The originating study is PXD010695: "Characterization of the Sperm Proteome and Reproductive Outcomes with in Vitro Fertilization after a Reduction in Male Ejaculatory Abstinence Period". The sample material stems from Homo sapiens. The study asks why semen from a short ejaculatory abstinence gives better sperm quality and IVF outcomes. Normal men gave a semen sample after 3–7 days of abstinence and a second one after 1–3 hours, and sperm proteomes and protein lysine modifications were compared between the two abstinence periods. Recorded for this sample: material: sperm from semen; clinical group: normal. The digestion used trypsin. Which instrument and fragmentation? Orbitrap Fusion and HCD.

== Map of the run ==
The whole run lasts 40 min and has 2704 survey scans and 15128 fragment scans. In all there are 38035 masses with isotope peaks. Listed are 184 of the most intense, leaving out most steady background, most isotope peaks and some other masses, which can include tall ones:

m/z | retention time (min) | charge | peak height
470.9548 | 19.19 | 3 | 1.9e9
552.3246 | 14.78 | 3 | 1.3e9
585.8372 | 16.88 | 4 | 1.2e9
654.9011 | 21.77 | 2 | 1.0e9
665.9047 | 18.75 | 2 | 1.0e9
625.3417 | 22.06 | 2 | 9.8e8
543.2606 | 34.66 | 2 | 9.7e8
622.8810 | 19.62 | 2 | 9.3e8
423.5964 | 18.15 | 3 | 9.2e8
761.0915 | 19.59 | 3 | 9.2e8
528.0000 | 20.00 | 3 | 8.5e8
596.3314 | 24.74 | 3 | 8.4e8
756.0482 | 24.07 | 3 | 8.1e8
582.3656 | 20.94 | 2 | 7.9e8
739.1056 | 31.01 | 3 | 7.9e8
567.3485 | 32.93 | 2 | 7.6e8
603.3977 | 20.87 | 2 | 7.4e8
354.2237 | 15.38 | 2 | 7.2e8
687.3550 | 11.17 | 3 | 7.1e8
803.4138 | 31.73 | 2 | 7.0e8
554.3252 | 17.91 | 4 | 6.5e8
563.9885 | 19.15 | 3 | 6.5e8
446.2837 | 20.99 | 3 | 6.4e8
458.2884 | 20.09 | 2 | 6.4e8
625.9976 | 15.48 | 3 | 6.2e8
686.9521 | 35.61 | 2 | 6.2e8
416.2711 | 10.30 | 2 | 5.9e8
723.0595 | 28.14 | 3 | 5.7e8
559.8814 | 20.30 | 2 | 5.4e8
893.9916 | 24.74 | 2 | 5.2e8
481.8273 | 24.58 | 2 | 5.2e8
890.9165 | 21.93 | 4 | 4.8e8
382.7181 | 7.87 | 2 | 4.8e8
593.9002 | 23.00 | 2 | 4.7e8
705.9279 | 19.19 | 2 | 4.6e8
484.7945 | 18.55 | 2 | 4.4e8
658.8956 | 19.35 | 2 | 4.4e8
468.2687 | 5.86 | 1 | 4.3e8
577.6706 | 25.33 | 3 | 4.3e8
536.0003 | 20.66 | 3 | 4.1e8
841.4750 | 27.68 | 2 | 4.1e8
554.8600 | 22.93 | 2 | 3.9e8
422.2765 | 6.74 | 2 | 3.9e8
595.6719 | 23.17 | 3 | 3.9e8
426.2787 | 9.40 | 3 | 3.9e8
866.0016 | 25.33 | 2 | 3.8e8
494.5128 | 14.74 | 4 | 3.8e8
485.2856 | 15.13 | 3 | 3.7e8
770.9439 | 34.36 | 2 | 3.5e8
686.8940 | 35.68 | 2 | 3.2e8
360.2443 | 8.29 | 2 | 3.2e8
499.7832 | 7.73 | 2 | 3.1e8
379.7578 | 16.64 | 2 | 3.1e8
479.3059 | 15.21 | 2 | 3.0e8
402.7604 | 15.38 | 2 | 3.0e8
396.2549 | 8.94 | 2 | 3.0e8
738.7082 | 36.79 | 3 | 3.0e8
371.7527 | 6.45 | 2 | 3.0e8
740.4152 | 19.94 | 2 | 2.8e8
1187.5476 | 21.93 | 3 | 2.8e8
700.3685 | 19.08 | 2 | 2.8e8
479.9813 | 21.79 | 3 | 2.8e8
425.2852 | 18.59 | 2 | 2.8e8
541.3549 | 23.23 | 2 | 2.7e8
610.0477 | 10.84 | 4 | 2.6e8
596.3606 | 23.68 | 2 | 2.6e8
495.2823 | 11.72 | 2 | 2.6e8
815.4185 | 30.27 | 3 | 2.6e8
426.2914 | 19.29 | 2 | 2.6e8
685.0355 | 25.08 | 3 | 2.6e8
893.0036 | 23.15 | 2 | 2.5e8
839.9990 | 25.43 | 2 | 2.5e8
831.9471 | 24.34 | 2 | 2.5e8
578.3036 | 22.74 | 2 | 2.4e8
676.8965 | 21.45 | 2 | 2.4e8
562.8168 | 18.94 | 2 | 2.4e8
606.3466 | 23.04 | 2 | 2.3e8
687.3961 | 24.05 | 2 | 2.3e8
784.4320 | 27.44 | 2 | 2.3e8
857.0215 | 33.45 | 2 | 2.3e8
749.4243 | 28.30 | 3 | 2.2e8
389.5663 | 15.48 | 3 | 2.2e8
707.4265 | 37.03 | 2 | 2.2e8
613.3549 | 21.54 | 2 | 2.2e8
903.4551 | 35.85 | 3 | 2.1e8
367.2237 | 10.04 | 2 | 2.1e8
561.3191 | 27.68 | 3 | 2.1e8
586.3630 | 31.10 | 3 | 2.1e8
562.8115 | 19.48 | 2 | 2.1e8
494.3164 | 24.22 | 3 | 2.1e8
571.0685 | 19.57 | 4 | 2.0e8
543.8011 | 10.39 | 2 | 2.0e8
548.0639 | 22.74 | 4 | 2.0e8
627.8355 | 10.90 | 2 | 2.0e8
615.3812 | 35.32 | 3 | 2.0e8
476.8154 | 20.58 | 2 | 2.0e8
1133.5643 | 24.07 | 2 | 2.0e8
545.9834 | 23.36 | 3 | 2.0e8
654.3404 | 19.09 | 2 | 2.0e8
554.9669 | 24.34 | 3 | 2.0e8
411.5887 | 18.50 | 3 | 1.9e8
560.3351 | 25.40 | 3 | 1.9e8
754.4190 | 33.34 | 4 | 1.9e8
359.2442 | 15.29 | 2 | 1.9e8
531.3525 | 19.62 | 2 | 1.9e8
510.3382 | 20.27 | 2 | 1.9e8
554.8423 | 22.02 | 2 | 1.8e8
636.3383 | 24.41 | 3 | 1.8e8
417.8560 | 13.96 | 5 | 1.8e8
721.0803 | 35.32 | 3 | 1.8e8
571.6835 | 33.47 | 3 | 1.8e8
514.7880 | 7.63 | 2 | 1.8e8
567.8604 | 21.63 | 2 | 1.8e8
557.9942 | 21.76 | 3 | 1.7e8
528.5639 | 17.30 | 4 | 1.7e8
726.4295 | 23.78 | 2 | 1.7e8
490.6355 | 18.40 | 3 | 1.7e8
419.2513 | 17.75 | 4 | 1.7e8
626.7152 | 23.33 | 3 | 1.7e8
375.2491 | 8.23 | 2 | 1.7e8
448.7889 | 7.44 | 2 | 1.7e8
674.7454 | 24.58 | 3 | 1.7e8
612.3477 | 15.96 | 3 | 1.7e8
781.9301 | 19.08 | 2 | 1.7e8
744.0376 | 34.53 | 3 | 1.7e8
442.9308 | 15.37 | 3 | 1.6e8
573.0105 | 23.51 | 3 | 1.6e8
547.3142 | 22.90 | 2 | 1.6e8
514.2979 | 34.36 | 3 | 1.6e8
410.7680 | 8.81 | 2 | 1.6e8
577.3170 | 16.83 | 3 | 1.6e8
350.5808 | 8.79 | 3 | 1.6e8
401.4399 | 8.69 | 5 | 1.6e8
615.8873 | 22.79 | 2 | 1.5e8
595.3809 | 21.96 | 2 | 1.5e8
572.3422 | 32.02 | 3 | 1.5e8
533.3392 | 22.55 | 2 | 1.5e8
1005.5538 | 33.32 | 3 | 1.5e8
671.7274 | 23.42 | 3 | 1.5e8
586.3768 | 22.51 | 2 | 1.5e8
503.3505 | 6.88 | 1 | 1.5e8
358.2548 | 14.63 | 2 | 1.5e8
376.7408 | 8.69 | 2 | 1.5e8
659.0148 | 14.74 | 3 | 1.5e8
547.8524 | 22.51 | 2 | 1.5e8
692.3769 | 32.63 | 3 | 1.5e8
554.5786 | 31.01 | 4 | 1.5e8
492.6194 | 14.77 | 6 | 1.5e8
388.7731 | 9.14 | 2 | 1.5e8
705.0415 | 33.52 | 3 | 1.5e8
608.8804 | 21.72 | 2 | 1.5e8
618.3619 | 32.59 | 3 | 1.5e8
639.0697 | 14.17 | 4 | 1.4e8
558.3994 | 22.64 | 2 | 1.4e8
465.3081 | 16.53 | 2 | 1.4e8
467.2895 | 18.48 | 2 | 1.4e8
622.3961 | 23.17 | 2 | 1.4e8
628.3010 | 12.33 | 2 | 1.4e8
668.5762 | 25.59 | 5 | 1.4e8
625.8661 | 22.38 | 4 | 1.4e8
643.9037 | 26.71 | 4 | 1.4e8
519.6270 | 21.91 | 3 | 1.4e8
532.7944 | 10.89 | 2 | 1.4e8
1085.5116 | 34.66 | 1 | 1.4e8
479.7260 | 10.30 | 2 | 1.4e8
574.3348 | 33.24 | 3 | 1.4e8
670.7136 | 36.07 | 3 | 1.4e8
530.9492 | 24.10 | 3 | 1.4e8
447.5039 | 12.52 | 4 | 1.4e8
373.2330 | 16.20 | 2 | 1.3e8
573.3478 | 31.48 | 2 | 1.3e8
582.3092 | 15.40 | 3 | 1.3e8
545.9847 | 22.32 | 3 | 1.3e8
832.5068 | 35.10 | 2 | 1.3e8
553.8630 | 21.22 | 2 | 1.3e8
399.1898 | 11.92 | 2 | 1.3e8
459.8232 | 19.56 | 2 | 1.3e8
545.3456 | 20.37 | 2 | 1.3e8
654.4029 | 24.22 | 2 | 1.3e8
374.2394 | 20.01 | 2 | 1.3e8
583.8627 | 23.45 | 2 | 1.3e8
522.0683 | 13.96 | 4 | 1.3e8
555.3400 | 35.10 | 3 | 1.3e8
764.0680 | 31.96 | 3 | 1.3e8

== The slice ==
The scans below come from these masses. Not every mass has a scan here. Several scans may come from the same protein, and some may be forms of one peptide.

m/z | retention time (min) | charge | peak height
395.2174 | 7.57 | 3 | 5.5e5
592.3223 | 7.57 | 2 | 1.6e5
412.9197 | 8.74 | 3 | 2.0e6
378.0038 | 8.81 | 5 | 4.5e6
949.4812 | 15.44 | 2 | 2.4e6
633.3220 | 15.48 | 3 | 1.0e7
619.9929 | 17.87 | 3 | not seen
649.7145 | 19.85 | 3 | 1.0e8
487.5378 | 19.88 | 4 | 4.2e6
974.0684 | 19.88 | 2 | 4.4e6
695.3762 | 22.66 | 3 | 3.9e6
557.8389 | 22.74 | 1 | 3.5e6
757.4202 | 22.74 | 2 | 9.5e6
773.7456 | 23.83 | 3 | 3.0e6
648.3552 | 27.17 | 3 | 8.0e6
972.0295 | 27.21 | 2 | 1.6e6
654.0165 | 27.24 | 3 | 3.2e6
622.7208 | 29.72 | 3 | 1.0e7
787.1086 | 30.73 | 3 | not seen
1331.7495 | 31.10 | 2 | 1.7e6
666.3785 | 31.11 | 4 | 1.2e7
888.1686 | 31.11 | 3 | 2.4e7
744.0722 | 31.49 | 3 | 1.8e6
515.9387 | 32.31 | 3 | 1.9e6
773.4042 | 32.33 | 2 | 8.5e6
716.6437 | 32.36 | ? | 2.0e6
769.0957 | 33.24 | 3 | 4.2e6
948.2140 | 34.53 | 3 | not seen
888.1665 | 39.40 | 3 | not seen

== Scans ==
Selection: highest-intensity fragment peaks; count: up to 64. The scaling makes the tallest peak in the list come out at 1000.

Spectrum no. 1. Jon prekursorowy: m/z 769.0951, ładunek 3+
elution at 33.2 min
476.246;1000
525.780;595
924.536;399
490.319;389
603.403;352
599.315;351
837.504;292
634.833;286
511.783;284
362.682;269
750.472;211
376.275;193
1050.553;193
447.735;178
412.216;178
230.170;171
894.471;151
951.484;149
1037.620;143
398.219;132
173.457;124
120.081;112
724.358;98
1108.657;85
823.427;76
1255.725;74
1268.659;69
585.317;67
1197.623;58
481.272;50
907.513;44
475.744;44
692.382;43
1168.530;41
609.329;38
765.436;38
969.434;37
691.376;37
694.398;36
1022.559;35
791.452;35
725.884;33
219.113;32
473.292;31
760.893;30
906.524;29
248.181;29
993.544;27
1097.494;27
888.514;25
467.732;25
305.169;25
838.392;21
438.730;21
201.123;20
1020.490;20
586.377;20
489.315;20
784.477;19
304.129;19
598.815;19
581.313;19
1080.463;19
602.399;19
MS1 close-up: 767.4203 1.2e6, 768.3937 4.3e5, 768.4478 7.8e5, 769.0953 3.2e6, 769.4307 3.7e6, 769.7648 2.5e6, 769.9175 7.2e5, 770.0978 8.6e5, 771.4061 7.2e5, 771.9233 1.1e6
Hits:
1) [TMT6plex]-NHQDVAGVFALSSFLNK[TMT6plex] | 0.99
Peak assignments: {"y1": 376.275, "y2": 490.319, "y3": 603.403, "y4": 750.472, "y5": 837.504, "y6": 924.536, "y7": 1037.620, "y8": 1108.657, "y9": 1255.725, "b2": 481.272, "b3": 609.329, "b3^2": 305.169, "b4": 724.358, "b4^2": 362.682, "b5": 823.427, "b5^2": 412.216, "b6": 894.471, "b6^2": 447.735, "b7": 951.484, "b7^2": 476.246, "b8": 1050.553, "b8^2": 525.780, "b9": 1197.623, "b9^2": 599.315, "b10": 1268.659, "b10^2": 634.833, "b11^2": 691.376, "y2-NH3": 473.292, "y3-NH3": 586.377, "y6-H2O": 906.524, "y6-NH3": 907.513, "b6-H2O^2": 438.730, "b7-NH3^2": 467.732, "b12-H2O^2": 725.884, "a8": 1022.559, "LS internal": 201.123, "FA internal": 219.113, "F immonium": 120.081, "tag ion": 230.170}

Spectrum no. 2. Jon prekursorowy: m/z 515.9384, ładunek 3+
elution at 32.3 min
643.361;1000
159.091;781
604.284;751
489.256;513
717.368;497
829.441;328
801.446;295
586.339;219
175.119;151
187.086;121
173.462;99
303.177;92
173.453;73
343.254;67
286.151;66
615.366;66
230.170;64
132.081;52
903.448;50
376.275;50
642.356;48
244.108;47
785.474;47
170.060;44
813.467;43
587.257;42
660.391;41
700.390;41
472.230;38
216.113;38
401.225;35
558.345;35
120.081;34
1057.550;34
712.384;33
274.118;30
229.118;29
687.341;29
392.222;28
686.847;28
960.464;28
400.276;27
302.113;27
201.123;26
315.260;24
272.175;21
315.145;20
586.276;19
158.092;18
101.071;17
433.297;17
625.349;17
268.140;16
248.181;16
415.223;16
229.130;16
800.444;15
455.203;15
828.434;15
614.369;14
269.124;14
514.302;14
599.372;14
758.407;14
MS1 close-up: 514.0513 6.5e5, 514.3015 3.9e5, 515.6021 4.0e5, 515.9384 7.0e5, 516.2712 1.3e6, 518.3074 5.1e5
Hits:
1) [TMT6plex]-LGDAGWLDWQR | 0.99
Peak assignments: {"y1": 175.119, "y2": 303.177, "y3": 489.256, "y4": 604.284, "y5": 717.368, "y6": 903.448, "y7": 960.464, "b1": 343.254, "b2": 400.276, "b4": 586.339, "b5": 643.361, "b6": 829.441, "b8": 1057.550, "y1-NH3": 158.092, "y2-NH3": 286.151, "y3-NH3": 472.230, "y4-H2O": 586.276, "y4-NH3": 587.257, "b5-H2O": 625.349, "a1": 315.260, "a4": 558.345, "a5": 615.366, "a6": 801.446, "LD-CO internal": 201.123, "GW-CO internal": 216.113, "LD internal": 229.118, "GW internal": 244.108, "DW-CO internal": 274.118, "DW internal": 302.113, "WQ internal": 315.145, "Q immonium": 101.071, "W immonium": 159.091, "tag ion": 230.170}

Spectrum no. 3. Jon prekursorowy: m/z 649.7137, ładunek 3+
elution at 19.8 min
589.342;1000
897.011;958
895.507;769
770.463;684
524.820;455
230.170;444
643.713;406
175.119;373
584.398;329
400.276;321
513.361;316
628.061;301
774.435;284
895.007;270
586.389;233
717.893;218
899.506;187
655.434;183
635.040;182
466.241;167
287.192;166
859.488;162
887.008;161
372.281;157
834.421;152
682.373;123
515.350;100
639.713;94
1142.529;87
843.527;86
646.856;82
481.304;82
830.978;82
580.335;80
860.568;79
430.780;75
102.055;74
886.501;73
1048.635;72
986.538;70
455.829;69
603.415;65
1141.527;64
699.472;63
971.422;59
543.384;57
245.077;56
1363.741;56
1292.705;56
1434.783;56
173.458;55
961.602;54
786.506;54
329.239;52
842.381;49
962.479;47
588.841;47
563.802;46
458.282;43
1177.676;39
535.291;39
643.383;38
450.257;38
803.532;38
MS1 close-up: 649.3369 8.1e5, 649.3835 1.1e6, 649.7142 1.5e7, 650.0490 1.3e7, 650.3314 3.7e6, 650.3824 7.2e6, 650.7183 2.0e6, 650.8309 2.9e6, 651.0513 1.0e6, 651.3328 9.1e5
Hits:
1) [TMT6plex]-GILAADESTGSIAK[TMT6plex]R | 0.99
Peak assignments: {"y1": 175.119, "y3": 603.415, "y5": 803.532, "y6^2": 430.780, "y7": 961.602, "y7^2": 481.304, "y8": 1048.635, "y8^2": 524.820, "y9": 1177.676, "y9^2": 589.342, "y10": 1292.705, "y10^2": 646.856, "y11": 1363.741, "y11^2": 682.373, "y12": 1434.783, "y12^2": 717.893, "y13^2": 774.435, "y14^2": 830.978, "b1": 287.192, "b2": 400.276, "b3": 513.361, "b4": 584.398, "b5": 655.434, "b6": 770.463, "b7": 899.506, "b8": 986.538, "b14^2": 887.008, "y2-NH3": 515.350, "y3-NH3": 586.389, "y4-NH3": 699.472, "y5-NH3": 786.506, "y6-NH3": 843.527, "y9-H2O^2": 580.335, "a2": 372.281, "prec-H2O^3": 643.713, "DE internal": 245.077, "E immonium": 102.055, "tag ion": 230.170}

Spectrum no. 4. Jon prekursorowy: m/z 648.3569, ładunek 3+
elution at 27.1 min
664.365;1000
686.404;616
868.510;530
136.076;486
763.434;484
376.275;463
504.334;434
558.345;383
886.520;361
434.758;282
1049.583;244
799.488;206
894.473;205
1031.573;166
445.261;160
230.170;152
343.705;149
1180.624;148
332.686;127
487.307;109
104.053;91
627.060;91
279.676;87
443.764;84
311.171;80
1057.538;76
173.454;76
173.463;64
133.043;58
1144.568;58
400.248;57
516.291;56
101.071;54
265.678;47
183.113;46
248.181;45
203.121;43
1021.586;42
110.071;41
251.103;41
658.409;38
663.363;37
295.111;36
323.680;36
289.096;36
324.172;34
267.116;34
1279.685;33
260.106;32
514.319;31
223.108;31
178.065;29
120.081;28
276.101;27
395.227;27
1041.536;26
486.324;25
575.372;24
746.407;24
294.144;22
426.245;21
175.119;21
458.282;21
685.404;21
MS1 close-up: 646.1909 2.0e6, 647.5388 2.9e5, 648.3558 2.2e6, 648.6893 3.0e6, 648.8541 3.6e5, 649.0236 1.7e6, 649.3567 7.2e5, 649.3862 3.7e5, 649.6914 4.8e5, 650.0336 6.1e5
Hits:
1) [TMT6plex]-NTLQISYMVC[Carbamidomethyl]QK[TMT6plex] | 0.99
Peak assignments: {"y1": 376.275, "y2": 504.334, "y3": 664.365, "y3^2": 332.686, "y4": 763.434, "y5": 894.473, "y6": 1057.538, "y7": 1144.568, "b2": 445.261, "b3": 558.345, "b4": 686.404, "b5": 799.488, "b6": 886.520, "b7": 1049.583, "b8": 1180.624, "b9": 1279.685, "y2-H2O": 486.324, "y2-NH3": 487.307, "y3-NH3^2": 324.172, "y4-NH3": 746.407, "b6-H2O": 868.510, "b7-H2O": 1031.573, "a4": 658.409, "a7": 1021.586, "SY-CO internal": 223.108, "SY internal": 251.103, "VC[Carbamidomethyl] internal": 260.106, "YM-CO internal": 267.116, "C[Carbamidomethyl]Q internal": 289.096, "YM internal": 295.111, "Q immonium": 101.071, "M immonium": 104.053, "C(cam) immonium": 133.043, "Y immonium": 136.076, "tag ion": 230.170}

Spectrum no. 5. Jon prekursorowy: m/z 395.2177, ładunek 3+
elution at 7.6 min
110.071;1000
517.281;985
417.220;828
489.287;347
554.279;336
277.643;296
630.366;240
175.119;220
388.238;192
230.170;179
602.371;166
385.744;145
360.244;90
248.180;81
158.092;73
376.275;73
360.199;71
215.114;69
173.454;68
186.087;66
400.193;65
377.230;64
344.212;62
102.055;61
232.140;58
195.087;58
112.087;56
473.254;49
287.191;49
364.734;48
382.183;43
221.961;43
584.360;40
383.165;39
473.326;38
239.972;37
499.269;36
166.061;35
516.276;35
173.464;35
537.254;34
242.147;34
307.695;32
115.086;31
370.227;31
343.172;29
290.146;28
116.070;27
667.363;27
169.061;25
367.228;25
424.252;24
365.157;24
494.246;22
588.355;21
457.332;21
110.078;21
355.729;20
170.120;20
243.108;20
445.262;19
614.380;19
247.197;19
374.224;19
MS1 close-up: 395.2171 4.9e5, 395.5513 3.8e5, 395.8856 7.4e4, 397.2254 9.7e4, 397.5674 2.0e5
Hits:
1) [TMT6plex]-GTEIHGQGR | 0.99
Peak assignments: {"y1": 175.119, "y2": 232.140, "y3": 360.199, "y4": 417.220, "y5": 554.279, "y5^2": 277.643, "y6": 667.363, "b1": 287.191, "b2": 388.238, "b3": 517.281, "b4": 630.366, "y1-NH3": 158.092, "y2-NH3": 215.114, "y3-NH3": 343.172, "y4-NH3": 400.193, "y5-NH3": 537.254, "b2-H2O": 370.227, "b3-H2O": 499.269, "a2": 360.244, "a3": 489.287, "a4": 602.371, "GQ internal": 186.087, "HG internal": 195.087, "GQG internal": 243.108, "E immonium": 102.055, "H immonium": 110.071, "R-NH3 immonium": 112.087, "tag ion": 230.170}

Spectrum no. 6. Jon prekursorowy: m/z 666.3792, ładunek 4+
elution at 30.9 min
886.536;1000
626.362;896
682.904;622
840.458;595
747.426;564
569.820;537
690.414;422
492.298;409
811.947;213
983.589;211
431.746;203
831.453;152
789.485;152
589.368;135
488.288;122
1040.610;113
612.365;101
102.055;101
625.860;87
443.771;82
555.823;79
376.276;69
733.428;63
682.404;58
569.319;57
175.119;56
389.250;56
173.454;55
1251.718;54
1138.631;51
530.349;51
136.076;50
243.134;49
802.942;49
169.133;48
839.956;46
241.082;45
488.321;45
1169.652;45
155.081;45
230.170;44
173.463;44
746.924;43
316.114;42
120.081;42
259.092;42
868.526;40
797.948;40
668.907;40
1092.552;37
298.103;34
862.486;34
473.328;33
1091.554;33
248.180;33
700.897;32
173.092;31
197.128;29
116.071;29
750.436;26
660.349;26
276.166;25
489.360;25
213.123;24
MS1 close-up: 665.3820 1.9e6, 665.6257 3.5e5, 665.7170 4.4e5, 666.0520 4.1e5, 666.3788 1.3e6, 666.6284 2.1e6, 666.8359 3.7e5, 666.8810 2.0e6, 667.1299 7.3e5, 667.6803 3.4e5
Hits:
1) [TMT6plex]-K[TMT6plex]C[Carbamidomethyl]DLYLLEEGPPVTTVLTR | 0.99
Peak assignments: {"y1": 175.119, "y2": 276.166, "y3": 389.250, "y4": 488.321, "y5": 589.368, "y6": 690.414, "y7": 789.485, "y8": 886.536, "y8^2": 443.771, "y9": 983.589, "y9^2": 492.298, "y10": 1040.610, "y11": 1169.652, "b3": 862.486, "b3^2": 431.746, "b4^2": 488.288, "b5": 1138.631, "b5^2": 569.820, "b6": 1251.718, "b6^2": 626.362, "b7^2": 682.904, "b8^2": 747.426, "b9^2": 811.947, "b10^2": 840.458, "y8-H2O": 868.526, "b9-H2O^2": 802.942, "b10-H2O^2": 831.453, "GP internal": 155.081, "PV-CO internal": 169.133, "PV internal": 197.128, "EE-H2O internal": 241.082, "LE internal": 243.134, "EE internal": 259.092, "EEG-H2O internal": 298.103, "EEG internal": 316.114, "E immonium": 102.055, "Y immonium": 136.076, "tag ion": 230.170}

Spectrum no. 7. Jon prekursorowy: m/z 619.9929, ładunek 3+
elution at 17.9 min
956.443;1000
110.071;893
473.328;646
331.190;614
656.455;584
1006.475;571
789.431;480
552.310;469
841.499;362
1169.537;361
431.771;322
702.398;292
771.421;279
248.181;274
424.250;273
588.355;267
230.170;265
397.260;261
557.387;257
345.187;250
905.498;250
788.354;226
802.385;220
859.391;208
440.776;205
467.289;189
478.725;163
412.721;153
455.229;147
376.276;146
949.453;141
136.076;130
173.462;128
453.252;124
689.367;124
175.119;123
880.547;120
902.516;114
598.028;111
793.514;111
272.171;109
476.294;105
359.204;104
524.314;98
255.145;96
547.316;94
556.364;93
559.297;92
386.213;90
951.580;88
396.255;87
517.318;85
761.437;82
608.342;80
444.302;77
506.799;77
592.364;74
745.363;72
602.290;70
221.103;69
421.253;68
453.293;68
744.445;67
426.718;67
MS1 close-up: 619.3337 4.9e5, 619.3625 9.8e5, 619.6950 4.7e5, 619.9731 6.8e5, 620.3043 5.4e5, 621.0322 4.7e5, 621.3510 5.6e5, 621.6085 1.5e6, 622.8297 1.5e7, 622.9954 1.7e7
Hits:
1) [TMT6plex]-LSSANSLPAGEQDSPR | 0.90
Peak assignments: {"y1": 175.119, "y2": 272.171, "y3": 359.204, "y5": 602.290, "y7": 788.354, "y8": 859.391, "y9": 956.443, "y9^2": 478.725, "b3": 517.318, "b4": 588.355, "b5": 702.398, "b6": 789.431, "b7": 902.516, "y2-NH3": 255.145, "b6-H2O": 771.421, "a6": 761.437, "tag ion": 230.170}

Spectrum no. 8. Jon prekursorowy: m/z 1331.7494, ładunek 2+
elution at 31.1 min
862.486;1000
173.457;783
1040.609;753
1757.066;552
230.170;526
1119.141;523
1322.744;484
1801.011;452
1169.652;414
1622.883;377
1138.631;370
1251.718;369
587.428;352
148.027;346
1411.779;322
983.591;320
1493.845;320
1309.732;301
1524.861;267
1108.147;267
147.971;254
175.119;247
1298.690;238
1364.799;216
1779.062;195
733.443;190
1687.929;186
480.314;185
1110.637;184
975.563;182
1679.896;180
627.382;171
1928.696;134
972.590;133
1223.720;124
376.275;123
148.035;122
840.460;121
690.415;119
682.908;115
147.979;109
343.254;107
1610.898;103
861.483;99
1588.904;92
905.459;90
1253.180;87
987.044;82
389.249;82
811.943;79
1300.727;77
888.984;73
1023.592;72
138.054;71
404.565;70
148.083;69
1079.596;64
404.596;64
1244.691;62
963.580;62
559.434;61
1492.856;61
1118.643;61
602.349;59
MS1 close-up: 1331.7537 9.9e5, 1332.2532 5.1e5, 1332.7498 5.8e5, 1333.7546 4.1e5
The same neutral mass as scan 6, at another charge and at about the same time. Shared peaks include that scan's b9^2, b10^2, y1, y3, y6, y9, y10 and y11.
Hits:
1) [TMT6plex]-K[TMT6plex]C[Carbamidomethyl]DLYLLEEGPPVTTVLTR | 0.99
Peak assignments: {"y1": 175.119, "y3": 389.249, "y6": 690.415, "y9": 983.591, "y10": 1040.609, "y11": 1169.652, "y12": 1298.690, "y13": 1411.779, "y14": 1524.861, "y15": 1687.929, "y16": 1801.011, "b1": 587.428, "b3": 862.486, "b4": 975.563, "b5": 1138.631, "b6": 1251.718, "b7": 1364.799, "b8": 1493.845, "b9": 1622.883, "b9^2": 811.943, "b10": 1679.896, "b10^2": 840.460, "b11^2": 888.984, "b13^2": 987.044, "b18^2": 1244.691, "a1": 559.434, "a5": 1110.637, "a6": 1223.720, "prec-H2O^2": 1322.744, "tag ion": 230.170}

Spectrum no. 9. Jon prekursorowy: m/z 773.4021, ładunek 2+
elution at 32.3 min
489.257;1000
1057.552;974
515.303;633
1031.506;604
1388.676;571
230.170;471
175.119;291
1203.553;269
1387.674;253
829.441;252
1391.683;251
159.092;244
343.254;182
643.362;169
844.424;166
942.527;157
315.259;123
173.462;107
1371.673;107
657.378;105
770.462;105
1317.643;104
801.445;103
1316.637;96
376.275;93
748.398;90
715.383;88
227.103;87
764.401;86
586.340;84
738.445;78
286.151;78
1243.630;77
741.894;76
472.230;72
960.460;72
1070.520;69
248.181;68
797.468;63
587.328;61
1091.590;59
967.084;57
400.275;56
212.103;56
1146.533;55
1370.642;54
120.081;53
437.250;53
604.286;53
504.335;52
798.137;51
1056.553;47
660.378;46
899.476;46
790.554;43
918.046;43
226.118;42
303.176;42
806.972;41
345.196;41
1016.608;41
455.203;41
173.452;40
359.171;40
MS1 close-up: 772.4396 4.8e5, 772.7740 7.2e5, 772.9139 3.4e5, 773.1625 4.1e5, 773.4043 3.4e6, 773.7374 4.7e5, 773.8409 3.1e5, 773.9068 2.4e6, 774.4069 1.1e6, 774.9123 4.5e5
The same neutral mass as scan 2, in a different charge state and at about the same time. Shared peaks include that scan's b5, b6, b8, y1, y2, y3, y4 and y7.
Hits:
1) [TMT6plex]-LGDAGWLDWQR | 0.99
Peak assignments: {"y1": 175.119, "y2": 303.176, "y3": 489.257, "y4": 604.286, "y7": 960.460, "y8": 1031.506, "y9": 1146.533, "y10": 1203.553, "b1": 343.254, "b2": 400.275, "b3": 515.303, "b4": 586.340, "b5": 643.362, "b6": 829.441, "b7": 942.527, "b8": 1057.552, "b9": 1243.630, "y2-NH3": 286.151, "y3-NH3": 472.230, "a1": 315.259, "a6": 801.445, "prec-H2O^2": 764.401, "W immonium": 159.092, "tag ion": 230.170}

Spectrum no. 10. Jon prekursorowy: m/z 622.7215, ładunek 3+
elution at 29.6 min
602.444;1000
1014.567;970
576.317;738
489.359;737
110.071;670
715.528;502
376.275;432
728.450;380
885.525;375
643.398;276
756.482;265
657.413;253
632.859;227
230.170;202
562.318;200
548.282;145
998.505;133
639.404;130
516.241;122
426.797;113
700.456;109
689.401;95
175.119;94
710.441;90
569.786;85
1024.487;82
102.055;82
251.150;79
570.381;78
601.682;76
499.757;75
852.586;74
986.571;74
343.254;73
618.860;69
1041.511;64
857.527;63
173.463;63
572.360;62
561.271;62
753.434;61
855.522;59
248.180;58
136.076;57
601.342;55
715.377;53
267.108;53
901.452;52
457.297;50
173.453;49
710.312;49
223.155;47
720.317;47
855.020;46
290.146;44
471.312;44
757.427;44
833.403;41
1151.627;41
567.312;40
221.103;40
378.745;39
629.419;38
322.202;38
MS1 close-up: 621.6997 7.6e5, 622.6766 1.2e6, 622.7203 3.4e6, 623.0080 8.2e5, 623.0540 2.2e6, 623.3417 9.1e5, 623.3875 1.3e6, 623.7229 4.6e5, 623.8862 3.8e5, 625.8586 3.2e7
Hits:
1) [TMT6plex]-LQTALEEHLILK[TMT6plex] | 0.99
Peak assignments: {"y1": 376.275, "y2": 489.359, "y3": 602.444, "y4": 715.528, "y5": 852.586, "y5^2": 426.797, "b1": 343.254, "b2": 471.312, "b3": 572.360, "b4": 643.398, "b5": 756.482, "b6": 885.525, "b7": 1014.567, "b8": 1151.627, "b8^2": 576.317, "b9^2": 632.859, "b10^2": 689.401, "b8-H2O^2": 567.312, "a6": 857.527, "a7": 986.571, "HL-CO internal": 223.155, "HL internal": 251.150, "EH internal": 267.108, "E immonium": 102.055, "H immonium": 110.071, "tag ion": 230.170}

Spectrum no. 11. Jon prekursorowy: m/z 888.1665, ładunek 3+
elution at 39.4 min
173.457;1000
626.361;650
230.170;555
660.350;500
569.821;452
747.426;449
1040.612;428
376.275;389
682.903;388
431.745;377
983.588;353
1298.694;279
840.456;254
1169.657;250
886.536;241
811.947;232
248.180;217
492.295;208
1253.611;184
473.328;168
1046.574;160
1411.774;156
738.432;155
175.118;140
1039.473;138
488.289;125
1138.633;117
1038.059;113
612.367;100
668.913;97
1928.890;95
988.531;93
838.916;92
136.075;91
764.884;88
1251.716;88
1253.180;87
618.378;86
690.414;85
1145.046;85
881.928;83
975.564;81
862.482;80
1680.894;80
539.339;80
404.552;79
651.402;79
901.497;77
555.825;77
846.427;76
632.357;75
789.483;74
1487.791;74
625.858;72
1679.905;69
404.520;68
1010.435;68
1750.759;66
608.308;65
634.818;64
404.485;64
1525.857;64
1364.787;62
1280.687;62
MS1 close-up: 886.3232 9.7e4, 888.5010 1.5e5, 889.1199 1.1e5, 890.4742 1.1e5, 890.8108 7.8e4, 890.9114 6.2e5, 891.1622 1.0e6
The same neutral mass as scan 8, at another charge, but 8 min later. The peaks in common include that scan's b10^2, y1, y6, y9, y10, y11, y12 and y13.
Hits:
1) [TMT6plex]-K[TMT6plex]C[Carbamidomethyl]DLYLLEEGPPVTTVLTR | 0.99
Peak assignments: {"y1": 175.118, "y6": 690.414, "y7": 789.483, "y8": 886.536, "y9": 983.588, "y9^2": 492.295, "y10": 1040.612, "y11": 1169.657, "y12": 1298.694, "y13": 1411.774, "b3": 862.482, "b3^2": 431.745, "b4": 975.564, "b4^2": 488.289, "b5": 1138.633, "b5^2": 569.821, "b6": 1251.716, "b6^2": 626.361, "b7": 1364.787, "b7^2": 682.903, "b8^2": 747.426, "b9^2": 811.947, "b10": 1679.905, "b10^2": 840.456, "y12-H2O": 1280.687, "Y immonium": 136.075, "tag ion": 230.170}

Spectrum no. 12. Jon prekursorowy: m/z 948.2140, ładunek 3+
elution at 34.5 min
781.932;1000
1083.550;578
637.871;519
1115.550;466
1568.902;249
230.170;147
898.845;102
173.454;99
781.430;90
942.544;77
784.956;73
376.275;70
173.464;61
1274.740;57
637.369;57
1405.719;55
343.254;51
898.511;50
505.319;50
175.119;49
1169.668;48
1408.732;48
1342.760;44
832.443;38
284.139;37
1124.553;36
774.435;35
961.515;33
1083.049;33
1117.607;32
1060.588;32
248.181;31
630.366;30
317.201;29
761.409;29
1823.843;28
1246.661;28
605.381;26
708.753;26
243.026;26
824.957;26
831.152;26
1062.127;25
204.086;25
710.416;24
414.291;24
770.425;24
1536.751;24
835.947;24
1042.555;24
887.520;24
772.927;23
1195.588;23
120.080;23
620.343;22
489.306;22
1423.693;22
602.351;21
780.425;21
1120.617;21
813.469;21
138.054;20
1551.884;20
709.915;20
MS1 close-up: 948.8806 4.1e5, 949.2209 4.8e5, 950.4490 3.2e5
Hits:
1) [TMT6plex]-NRELAILLGMLDPAEK[TMT6plex]DEK[TMT6plex] | 0.90
Peak assignments: {"y1": 376.275, "y2": 505.319, "y3": 620.343, "y4^2": 489.306, "y7": 1274.740, "y7^2": 637.871, "b9^2": 605.381, "b12": 1568.902, "b12^2": 784.956, "b17^2": 1169.668, "b12-NH3": 1551.884, "prec-NH3^3": 942.544, "PAEK[TMT6plex]D internal": 770.425, "tag ion": 230.170}

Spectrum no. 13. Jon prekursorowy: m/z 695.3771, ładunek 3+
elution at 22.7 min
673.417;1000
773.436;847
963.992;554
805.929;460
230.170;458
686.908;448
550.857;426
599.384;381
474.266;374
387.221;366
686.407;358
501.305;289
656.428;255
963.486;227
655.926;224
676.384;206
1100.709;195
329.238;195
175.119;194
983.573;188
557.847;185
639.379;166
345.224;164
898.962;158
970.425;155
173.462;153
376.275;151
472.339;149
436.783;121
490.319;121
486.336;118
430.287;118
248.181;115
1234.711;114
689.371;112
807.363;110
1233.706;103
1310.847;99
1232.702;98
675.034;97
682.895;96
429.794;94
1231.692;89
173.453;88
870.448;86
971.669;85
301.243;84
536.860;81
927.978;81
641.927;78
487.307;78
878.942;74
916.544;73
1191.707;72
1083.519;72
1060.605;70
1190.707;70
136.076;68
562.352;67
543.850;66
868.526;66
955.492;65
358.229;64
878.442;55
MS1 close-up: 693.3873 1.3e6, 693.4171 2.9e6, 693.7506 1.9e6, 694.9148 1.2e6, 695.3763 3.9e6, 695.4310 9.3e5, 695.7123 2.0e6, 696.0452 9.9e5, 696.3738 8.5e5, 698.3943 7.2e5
Hits:
1) [TMT6plex]-VK[TMT6plex]GEEIYSMDEGIR | 0.99
Peak assignments: {"y1": 175.119, "y3": 345.224, "y4": 474.266, "y7": 807.363, "y8": 970.425, "y9": 1083.519, "y13^2": 878.442, "b1": 329.238, "b4^2": 436.783, "b5^2": 501.305, "b6^2": 557.847, "b7^2": 639.379, "b8^2": 682.895, "b10^2": 805.929, "b11^2": 870.448, "b12^2": 898.962, "b13^2": 955.492, "a1": 301.243, "prec-H2O^3": 689.371, "Y immonium": 136.076, "tag ion": 230.170, "y13^2 M+1": 878.942}
Another precursor seems to contribute: [TMT6plex]-K[TMT6plex]ITGIEPLPGENK[TMT6plex] (3+), giving y1 376.275, y2 490.319, y4 676.384, y5 773.436, b5 971.669, y7 983.573, b6 1100.709, b8 1310.847

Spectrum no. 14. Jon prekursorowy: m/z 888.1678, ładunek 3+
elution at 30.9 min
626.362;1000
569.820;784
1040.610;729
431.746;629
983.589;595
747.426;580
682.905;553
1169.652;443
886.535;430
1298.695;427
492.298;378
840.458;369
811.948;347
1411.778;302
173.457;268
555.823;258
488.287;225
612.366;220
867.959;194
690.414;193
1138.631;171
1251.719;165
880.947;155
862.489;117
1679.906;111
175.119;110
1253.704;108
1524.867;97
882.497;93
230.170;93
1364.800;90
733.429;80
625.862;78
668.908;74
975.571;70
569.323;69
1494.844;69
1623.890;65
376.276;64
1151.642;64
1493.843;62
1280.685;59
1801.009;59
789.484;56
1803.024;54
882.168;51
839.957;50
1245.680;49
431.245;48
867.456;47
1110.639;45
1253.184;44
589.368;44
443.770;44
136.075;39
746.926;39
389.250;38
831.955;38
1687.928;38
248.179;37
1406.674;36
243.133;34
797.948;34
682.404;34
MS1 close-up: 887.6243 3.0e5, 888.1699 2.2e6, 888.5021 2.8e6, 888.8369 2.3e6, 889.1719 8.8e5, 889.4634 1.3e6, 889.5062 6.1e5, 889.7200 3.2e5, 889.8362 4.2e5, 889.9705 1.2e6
The same neutral mass as scan 8, in a different charge state and at about the same time. Recurring here: that scan's y9, y10, y11, y12, y13, y14, y15 and y16.
Hits:
1) [TMT6plex]-K[TMT6plex]C[Carbamidomethyl]DLYLLEEGPPVTTVLTR | 0.99
Peak assignments: {"y1": 175.119, "y3": 389.250, "y5": 589.368, "y6": 690.414, "y7": 789.484, "y8": 886.535, "y8^2": 443.770, "y9": 983.589, "y9^2": 492.298, "y10": 1040.610, "y11": 1169.652, "y12": 1298.695, "y13": 1411.778, "y14": 1524.867, "y15": 1687.928, "y16": 1801.009, "b3": 862.489, "b3^2": 431.746, "b4": 975.571, "b4^2": 488.287, "b5": 1138.631, "b5^2": 569.820, "b6": 1251.719, "b6^2": 626.362, "b7": 1364.800, "b7^2": 682.905, "b8": 1493.843, "b8^2": 747.426, "b9^2": 811.948, "b10": 1679.906, "b10^2": 840.458, "y11-H2O": 1151.642, "y12-H2O": 1280.685, "a5": 1110.639, "prec-H2O^3": 882.168, "prec-NH3^3": 882.497, "LE internal": 243.133, "Y immonium": 136.075, "tag ion": 230.170, "b8 M+1": 1494.844}

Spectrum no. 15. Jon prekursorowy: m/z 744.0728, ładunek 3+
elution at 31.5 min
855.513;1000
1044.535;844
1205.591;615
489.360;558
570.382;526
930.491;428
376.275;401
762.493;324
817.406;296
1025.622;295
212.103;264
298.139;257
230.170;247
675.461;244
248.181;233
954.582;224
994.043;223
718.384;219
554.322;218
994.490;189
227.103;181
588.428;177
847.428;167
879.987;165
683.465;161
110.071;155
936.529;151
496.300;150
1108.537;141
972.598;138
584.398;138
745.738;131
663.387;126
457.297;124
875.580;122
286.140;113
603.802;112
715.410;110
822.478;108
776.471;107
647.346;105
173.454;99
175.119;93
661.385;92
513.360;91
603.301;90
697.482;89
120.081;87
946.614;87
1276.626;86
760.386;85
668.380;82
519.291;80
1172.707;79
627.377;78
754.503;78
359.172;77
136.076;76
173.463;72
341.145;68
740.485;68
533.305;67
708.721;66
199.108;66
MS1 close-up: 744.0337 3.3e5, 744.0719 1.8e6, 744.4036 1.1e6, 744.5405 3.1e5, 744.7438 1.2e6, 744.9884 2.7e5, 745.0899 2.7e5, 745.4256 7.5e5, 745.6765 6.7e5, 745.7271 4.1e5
Hits:
1) [TMT6plex]-GGLLLGDVAPNFEANTTVGR | 0.99
Peak assignments: {"y1": 175.119, "y5": 533.305, "y6": 647.346, "y7": 718.384, "y8": 847.428, "y9": 994.490, "y10": 1108.537, "y11": 1205.591, "y11^2": 603.301, "y12": 1276.626, "b3": 457.297, "b4": 570.382, "b5": 683.465, "b6": 740.485, "b7": 855.513, "b8": 954.582, "b9": 1025.622, "LGD internal": 286.140, "PNF internal": 359.172, "F immonium": 120.081, "tag ion": 230.170, "y11^2 M+1": 603.802}

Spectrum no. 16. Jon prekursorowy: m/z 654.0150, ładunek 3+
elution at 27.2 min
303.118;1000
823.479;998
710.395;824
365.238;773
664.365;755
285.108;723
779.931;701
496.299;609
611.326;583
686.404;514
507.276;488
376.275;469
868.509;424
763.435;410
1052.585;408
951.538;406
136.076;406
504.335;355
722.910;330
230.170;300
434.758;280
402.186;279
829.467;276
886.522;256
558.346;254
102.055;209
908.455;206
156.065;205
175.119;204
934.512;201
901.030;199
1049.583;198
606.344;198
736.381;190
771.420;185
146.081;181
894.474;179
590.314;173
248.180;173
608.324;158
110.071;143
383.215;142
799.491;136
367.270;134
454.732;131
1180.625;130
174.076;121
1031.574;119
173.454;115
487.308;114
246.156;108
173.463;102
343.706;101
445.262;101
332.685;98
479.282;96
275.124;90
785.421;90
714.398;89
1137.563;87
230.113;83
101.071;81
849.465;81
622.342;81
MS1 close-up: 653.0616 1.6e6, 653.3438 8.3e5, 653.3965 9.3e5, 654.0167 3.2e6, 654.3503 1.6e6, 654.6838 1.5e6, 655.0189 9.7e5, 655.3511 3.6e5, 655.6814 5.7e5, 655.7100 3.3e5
Hits:
1) [TMT6plex]-NTLQISYM[Oxidation]VC[Carbamidomethyl]QK[TMT6plex] isolated at M+1 | 0.90
Peak assignments: {"y1": 376.275, "y2": 504.335, "y3": 664.365, "y3^2": 332.685, "y4": 763.435, "b2": 445.262, "b3": 558.346, "b4": 686.404, "b5": 799.491, "b6": 886.522, "b7": 1049.583, "y2-NH3": 487.308, "b6-H2O": 868.509, "b7-H2O": 1031.574, "Q immonium": 101.071, "Y immonium": 136.076, "tag ion": 230.170}

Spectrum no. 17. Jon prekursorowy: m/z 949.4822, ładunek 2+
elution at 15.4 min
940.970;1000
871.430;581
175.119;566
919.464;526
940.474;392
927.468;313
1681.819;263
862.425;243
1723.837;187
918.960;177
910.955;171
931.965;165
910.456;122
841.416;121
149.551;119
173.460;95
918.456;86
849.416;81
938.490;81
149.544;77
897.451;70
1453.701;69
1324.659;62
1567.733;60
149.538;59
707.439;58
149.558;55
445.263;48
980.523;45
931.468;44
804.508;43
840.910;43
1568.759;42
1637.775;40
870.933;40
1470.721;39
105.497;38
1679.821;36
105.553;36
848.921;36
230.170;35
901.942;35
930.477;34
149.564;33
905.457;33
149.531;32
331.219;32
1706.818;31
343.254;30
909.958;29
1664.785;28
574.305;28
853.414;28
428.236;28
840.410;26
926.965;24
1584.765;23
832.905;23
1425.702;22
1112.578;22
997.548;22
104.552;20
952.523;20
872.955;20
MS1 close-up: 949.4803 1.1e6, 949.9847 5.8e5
Hits:
1) [TMT6plex]-LQSIGTENTEENRR and a sodium ion in place of a proton (+21.982 Da), position not fixed by the fragments | 0.40
Peak assignments: {"y1": 175.119, "y2": 331.219, "y3": 445.263, "y4": 574.305, "b1": 343.254, "b7": 980.523, "b10": 1324.659, "b11": 1453.701, "b12": 1567.733, "b13": 1723.837, "b13^2": 862.425, "y3-NH3": 428.236, "b13-NH3": 1706.818, "b13-H2O^2": 853.414, "a7": 952.523, "a11": 1425.702, "prec-H2O^2": 940.474, "prec-NH3^2": 940.970, "tag ion": 230.170}

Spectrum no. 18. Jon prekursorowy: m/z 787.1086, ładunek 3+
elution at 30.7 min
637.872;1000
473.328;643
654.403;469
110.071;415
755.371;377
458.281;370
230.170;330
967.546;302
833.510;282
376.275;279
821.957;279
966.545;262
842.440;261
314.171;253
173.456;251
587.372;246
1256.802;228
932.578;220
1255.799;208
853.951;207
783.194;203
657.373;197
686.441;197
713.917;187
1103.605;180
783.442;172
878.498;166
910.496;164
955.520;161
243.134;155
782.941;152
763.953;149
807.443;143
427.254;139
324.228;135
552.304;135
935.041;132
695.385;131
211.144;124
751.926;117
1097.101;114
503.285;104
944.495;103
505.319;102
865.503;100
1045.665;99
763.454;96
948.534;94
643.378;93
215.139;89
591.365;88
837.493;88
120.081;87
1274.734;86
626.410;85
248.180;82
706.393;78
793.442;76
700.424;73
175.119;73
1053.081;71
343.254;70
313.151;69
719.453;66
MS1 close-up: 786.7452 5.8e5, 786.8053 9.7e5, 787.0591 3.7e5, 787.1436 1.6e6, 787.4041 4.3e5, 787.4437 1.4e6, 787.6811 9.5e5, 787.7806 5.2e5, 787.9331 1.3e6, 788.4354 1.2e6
Against scan 12, this peptide measures about 483.32 Da lighter. Shared peaks include scan 12's y1, y2, y7 and y7^2.
Hits:
1) ELAILLGM[Oxidation]LDPAEK[TMT6plex]DEK[TMT6plex] | 0.99
Peak assignments: {"y1": 376.275, "y2": 505.319, "y7": 1274.734, "y7^2": 637.872, "y8^2": 695.385, "y9^2": 751.926, "y11^2": 853.951, "y12^2": 910.496, "b2": 243.134, "b3": 314.171, "b4": 427.254, "y11-CH4SO^2": 821.957, "y12-CH4SO^2": 878.498, "a2": 215.139, "tag ion": 230.170}

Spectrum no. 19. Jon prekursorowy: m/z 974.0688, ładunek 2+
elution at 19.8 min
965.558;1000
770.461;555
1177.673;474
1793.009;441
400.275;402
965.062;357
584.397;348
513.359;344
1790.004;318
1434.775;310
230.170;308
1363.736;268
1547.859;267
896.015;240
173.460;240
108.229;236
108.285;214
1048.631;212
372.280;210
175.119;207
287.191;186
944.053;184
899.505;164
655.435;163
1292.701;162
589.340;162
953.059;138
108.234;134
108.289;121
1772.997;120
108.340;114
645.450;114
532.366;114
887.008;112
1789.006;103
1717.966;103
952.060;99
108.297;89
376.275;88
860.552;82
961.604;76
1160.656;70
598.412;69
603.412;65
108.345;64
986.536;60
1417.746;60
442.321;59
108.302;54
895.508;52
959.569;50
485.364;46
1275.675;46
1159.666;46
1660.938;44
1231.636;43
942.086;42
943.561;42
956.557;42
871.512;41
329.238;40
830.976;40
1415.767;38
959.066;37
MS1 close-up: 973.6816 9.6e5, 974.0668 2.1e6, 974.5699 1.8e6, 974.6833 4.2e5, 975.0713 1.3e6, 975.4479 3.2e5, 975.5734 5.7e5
The same neutral mass as scan 3, at another charge and at about the same time. Shared peaks include scan 3's y7, y8, y9, y9^2, y10, y11, y12 and y14^2.
Hits:
1) [TMT6plex]-GILAADESTGSIAK[TMT6plex]R | 0.99
Peak assignments: {"y1": 175.119, "y3": 603.412, "y6": 860.552, "y7": 961.604, "y8": 1048.631, "y9": 1177.673, "y9^2": 589.340, "y10": 1292.701, "y11": 1363.736, "y12": 1434.775, "y13": 1547.859, "y14": 1660.938, "y14^2": 830.976, "b1": 287.191, "b2": 400.275, "b3": 513.359, "b4": 584.397, "b5": 655.435, "b6": 770.461, "b7": 899.505, "b8": 986.536, "b11": 1231.636, "b13": 1415.767, "b14^2": 887.008, "y9-H2O": 1159.666, "y9-NH3": 1160.656, "y10-NH3": 1275.675, "y12-NH3": 1417.746, "a2": 372.280, "a3": 485.364, "a7": 871.512, "prec-H2O^2": 965.062, "prec-NH3^2": 965.558, "tag ion": 230.170}

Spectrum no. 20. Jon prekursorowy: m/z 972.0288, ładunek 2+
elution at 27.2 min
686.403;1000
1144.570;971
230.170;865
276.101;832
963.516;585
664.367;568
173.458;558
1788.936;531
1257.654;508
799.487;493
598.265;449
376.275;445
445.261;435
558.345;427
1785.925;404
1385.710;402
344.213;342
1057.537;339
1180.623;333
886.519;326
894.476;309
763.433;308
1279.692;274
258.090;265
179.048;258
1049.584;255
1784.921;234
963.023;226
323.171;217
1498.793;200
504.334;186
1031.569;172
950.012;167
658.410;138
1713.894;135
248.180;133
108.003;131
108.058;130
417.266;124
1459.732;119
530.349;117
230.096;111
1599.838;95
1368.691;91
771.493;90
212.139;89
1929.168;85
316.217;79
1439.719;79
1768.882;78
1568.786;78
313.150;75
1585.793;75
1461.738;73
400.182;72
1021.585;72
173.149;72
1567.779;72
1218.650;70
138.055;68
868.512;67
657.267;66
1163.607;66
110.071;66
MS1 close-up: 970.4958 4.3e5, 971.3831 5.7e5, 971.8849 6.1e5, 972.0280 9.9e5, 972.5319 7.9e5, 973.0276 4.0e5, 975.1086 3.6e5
Same neutral mass as scan 4, at another charge and at about the same time. Shared peaks include scan 4's b9, y1, y2, y3, y4, y5, y6 and y7.
Hits:
1) [TMT6plex]-NTLQISYMVC[Carbamidomethyl]QK[TMT6plex] | 0.99
Peak assignments: {"y1": 376.275, "y2": 504.334, "y3": 664.367, "y4": 763.433, "y5": 894.476, "y6": 1057.537, "y7": 1144.570, "y8": 1257.654, "y9": 1385.710, "y10": 1498.793, "y11": 1599.838, "b1": 344.213, "b2": 445.261, "b3": 558.345, "b4": 686.403, "b5": 799.487, "b6": 886.519, "b7": 1049.584, "b8": 1180.623, "b9": 1279.692, "b10": 1439.719, "b11": 1567.779, "y9-NH3": 1368.691, "b6-H2O": 868.512, "b7-H2O": 1031.569, "b8-NH3": 1163.607, "a1": 316.217, "a2": 417.266, "a3": 530.349, "a4": 658.410, "a5": 771.493, "a7": 1021.585, "prec-H2O^2": 963.023, "prec-NH3^2": 963.516, "tag ion": 230.170, "b11 M+1": 1568.786}

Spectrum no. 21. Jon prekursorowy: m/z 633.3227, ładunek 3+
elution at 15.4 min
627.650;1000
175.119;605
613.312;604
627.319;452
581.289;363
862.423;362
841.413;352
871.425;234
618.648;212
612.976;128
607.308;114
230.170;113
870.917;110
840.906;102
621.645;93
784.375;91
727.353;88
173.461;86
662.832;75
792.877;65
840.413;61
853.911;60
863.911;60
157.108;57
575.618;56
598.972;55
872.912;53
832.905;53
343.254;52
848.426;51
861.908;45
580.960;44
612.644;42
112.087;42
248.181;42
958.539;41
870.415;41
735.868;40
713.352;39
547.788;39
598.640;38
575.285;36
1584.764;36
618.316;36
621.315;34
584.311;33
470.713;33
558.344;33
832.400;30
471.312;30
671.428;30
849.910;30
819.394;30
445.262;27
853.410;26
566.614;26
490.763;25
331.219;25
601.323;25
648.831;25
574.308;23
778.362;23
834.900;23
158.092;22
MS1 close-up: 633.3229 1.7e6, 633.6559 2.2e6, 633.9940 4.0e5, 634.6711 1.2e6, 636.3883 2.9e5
Hits: unknown

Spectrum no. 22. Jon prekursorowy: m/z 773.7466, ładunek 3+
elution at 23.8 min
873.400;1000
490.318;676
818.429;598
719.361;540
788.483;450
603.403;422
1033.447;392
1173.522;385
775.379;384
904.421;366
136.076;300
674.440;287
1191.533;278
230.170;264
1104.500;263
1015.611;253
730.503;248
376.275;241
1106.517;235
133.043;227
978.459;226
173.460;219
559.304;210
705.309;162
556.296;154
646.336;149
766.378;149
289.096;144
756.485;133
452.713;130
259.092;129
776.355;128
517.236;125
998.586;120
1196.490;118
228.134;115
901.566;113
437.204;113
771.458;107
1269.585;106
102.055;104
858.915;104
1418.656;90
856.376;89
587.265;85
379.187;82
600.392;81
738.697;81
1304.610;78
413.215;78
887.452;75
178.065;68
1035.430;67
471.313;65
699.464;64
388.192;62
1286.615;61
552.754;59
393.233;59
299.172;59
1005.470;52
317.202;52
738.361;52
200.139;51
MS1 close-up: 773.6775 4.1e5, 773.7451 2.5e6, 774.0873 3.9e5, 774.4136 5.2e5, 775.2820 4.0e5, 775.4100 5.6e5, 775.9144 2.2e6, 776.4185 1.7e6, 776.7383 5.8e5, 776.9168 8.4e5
Hits:
1) [TMT6plex]-SGGQSEEEASINLNAINK[TMT6plex] | 0.99
Peak assignments: {"y1": 376.275, "y2": 490.318, "y3": 603.403, "y4": 674.440, "y5": 788.483, "y6": 901.566, "y7": 1015.611, "b1": 317.202, "b4": 559.304, "b5": 646.336, "b6": 775.379, "b7": 904.421, "b9": 1104.500, "b10": 1191.533, "b11": 1304.610, "b12": 1418.656, "y5-NH3": 771.458, "y7-NH3": 998.586, "b10-H2O": 1173.522, "b11-H2O": 1286.615, "IN-CO internal": 200.139, "IN internal": 228.134, "EE internal": 259.092, "LNA internal": 299.172, "NLNA internal": 413.215, "E immonium": 102.055, "tag ion": 230.170}

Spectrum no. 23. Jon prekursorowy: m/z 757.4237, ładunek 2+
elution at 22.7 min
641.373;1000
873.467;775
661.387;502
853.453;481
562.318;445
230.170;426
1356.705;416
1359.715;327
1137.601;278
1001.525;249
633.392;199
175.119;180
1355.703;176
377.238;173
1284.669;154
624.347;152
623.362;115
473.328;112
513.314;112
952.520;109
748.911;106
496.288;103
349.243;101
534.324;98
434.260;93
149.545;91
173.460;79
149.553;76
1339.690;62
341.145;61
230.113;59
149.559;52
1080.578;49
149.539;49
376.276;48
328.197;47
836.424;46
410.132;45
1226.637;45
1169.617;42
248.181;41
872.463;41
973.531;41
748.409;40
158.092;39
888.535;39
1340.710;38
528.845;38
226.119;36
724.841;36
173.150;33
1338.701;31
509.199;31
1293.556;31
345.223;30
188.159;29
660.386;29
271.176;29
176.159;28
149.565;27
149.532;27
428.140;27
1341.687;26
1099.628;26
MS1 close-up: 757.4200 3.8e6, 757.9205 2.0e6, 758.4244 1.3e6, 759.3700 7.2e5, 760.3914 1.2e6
Hits:
1) [TMT6plex]-FGQVPDQPAGLR | 0.99
Peak assignments: {"y1": 175.119, "y3": 345.223, "y5": 513.314, "y6": 641.373, "y8": 853.453, "y9": 952.520, "y10": 1080.578, "y11": 1137.601, "b1": 377.238, "b2": 434.260, "b3": 562.318, "b4": 661.387, "b6": 873.467, "b7": 1001.525, "b9": 1169.617, "b10": 1226.637, "y1-NH3": 158.092, "y2-NH3": 271.176, "y3-NH3": 328.197, "y5-NH3": 496.288, "y6-NH3": 624.347, "y8-NH3": 836.424, "a1": 349.243, "a3": 534.324, "a4": 633.392, "a7": 973.531, "prec-H2O^2": 748.409, "prec-NH3^2": 748.911, "QP internal": 226.119, "PDQ internal": 341.145, "tag ion": 230.170}

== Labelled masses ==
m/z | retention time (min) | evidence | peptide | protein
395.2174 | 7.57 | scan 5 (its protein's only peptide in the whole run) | [TMT6plex]-GTEIHGQGR | CRNN (rests on one peptide)
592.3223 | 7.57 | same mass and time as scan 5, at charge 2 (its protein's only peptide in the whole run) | [TMT6plex]-GTEIHGQGR | CRNN (rests on one peptide)
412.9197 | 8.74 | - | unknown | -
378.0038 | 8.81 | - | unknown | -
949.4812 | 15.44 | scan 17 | [TMT6plex]-LQSIGTENTEENRR and a sodium ion in place of a proton (+21.982 Da), position not fixed by the fragments (only a guess) | ALDOA, if the peptide is right
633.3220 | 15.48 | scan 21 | unknown | -
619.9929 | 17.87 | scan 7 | [TMT6plex]-LSSANSLPAGEQDSPR | ARHGAP6
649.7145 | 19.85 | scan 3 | [TMT6plex]-GILAADESTGSIAK[TMT6plex]R | ALDOA
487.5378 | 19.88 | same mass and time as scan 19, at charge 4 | [TMT6plex]-GILAADESTGSIAK[TMT6plex]R | ALDOA
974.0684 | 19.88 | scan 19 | [TMT6plex]-GILAADESTGSIAK[TMT6plex]R | ALDOA
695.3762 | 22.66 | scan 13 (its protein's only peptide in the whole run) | [TMT6plex]-VK[TMT6plex]GEEIYSMDEGIR | IPO9 (rests on one peptide)
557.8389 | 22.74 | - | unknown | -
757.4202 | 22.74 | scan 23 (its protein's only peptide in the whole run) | [TMT6plex]-FGQVPDQPAGLR | PREB (rests on one peptide)
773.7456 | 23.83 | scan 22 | [TMT6plex]-SGGQSEEEASINLNAINK[TMT6plex] | ALDOA
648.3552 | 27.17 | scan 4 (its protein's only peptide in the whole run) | [TMT6plex]-NTLQISYMVC[Carbamidomethyl]QK[TMT6plex] | PATE3 (rests on one peptide)
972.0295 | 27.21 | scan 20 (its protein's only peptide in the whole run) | [TMT6plex]-NTLQISYMVC[Carbamidomethyl]QK[TMT6plex] | PATE3 (rests on one peptide)
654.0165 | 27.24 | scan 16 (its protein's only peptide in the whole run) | [TMT6plex]-NTLQISYM[Oxidation]VC[Carbamidomethyl]QK[TMT6plex] isolated at M+1 | PATE3 (rests on one peptide)
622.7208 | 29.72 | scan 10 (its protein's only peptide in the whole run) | [TMT6plex]-LQTALEEHLILK[TMT6plex] | SLFNL1 (rests on one peptide)
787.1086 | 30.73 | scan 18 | ELAILLGM[Oxidation]LDPAEK[TMT6plex]DEK[TMT6plex] | PRDX6
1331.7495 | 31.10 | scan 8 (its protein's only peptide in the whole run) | [TMT6plex]-K[TMT6plex]C[Carbamidomethyl]DLYLLEEGPPVTTVLTR | PDHA2 (rests on one peptide)
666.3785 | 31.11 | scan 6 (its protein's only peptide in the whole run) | [TMT6plex]-K[TMT6plex]C[Carbamidomethyl]DLYLLEEGPPVTTVLTR | PDHA2 (rests on one peptide)
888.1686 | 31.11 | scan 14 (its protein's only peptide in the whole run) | [TMT6plex]-K[TMT6plex]C[Carbamidomethyl]DLYLLEEGPPVTTVLTR | PDHA2 (rests on one peptide)
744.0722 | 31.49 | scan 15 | [TMT6plex]-GGLLLGDVAPNFEANTTVGR | PRDX6
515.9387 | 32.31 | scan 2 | [TMT6plex]-LGDAGWLDWQR | ARHGAP6
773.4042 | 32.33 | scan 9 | [TMT6plex]-LGDAGWLDWQR | ARHGAP6
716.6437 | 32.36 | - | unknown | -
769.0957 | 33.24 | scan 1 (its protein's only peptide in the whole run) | [TMT6plex]-NHQDVAGVFALSSFLNK[TMT6plex] | LYPLAL1 (rests on one peptide)
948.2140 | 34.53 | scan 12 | [TMT6plex]-NRELAILLGMLDPAEK[TMT6plex]DEK[TMT6plex] | PRDX6
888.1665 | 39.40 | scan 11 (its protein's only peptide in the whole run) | [TMT6plex]-K[TMT6plex]C[Carbamidomethyl]DLYLLEEGPPVTTVLTR | PDHA2 (rests on one peptide)

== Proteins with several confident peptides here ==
- Scans 2, 7 and 9: 2 peptides of Rho GTPase-activating protein 6 (ARHGAP6, O43182). These scans cover residues 926-952 of its 974 residues.
- Scans 3, 19 and 22: 2 peptides of Fructose-bisphosphate aldolase A (ALDOA, P04075). These scans cover residues 29-43 and 272-289 of its 364 residues. Scan 17 may belong here too.
- Scans 12, 15 and 18: 3 peptides of Peroxiredoxin-6 (PRDX6, P30041). These scans cover residues 3-22 and 107-125 of its 224 residues.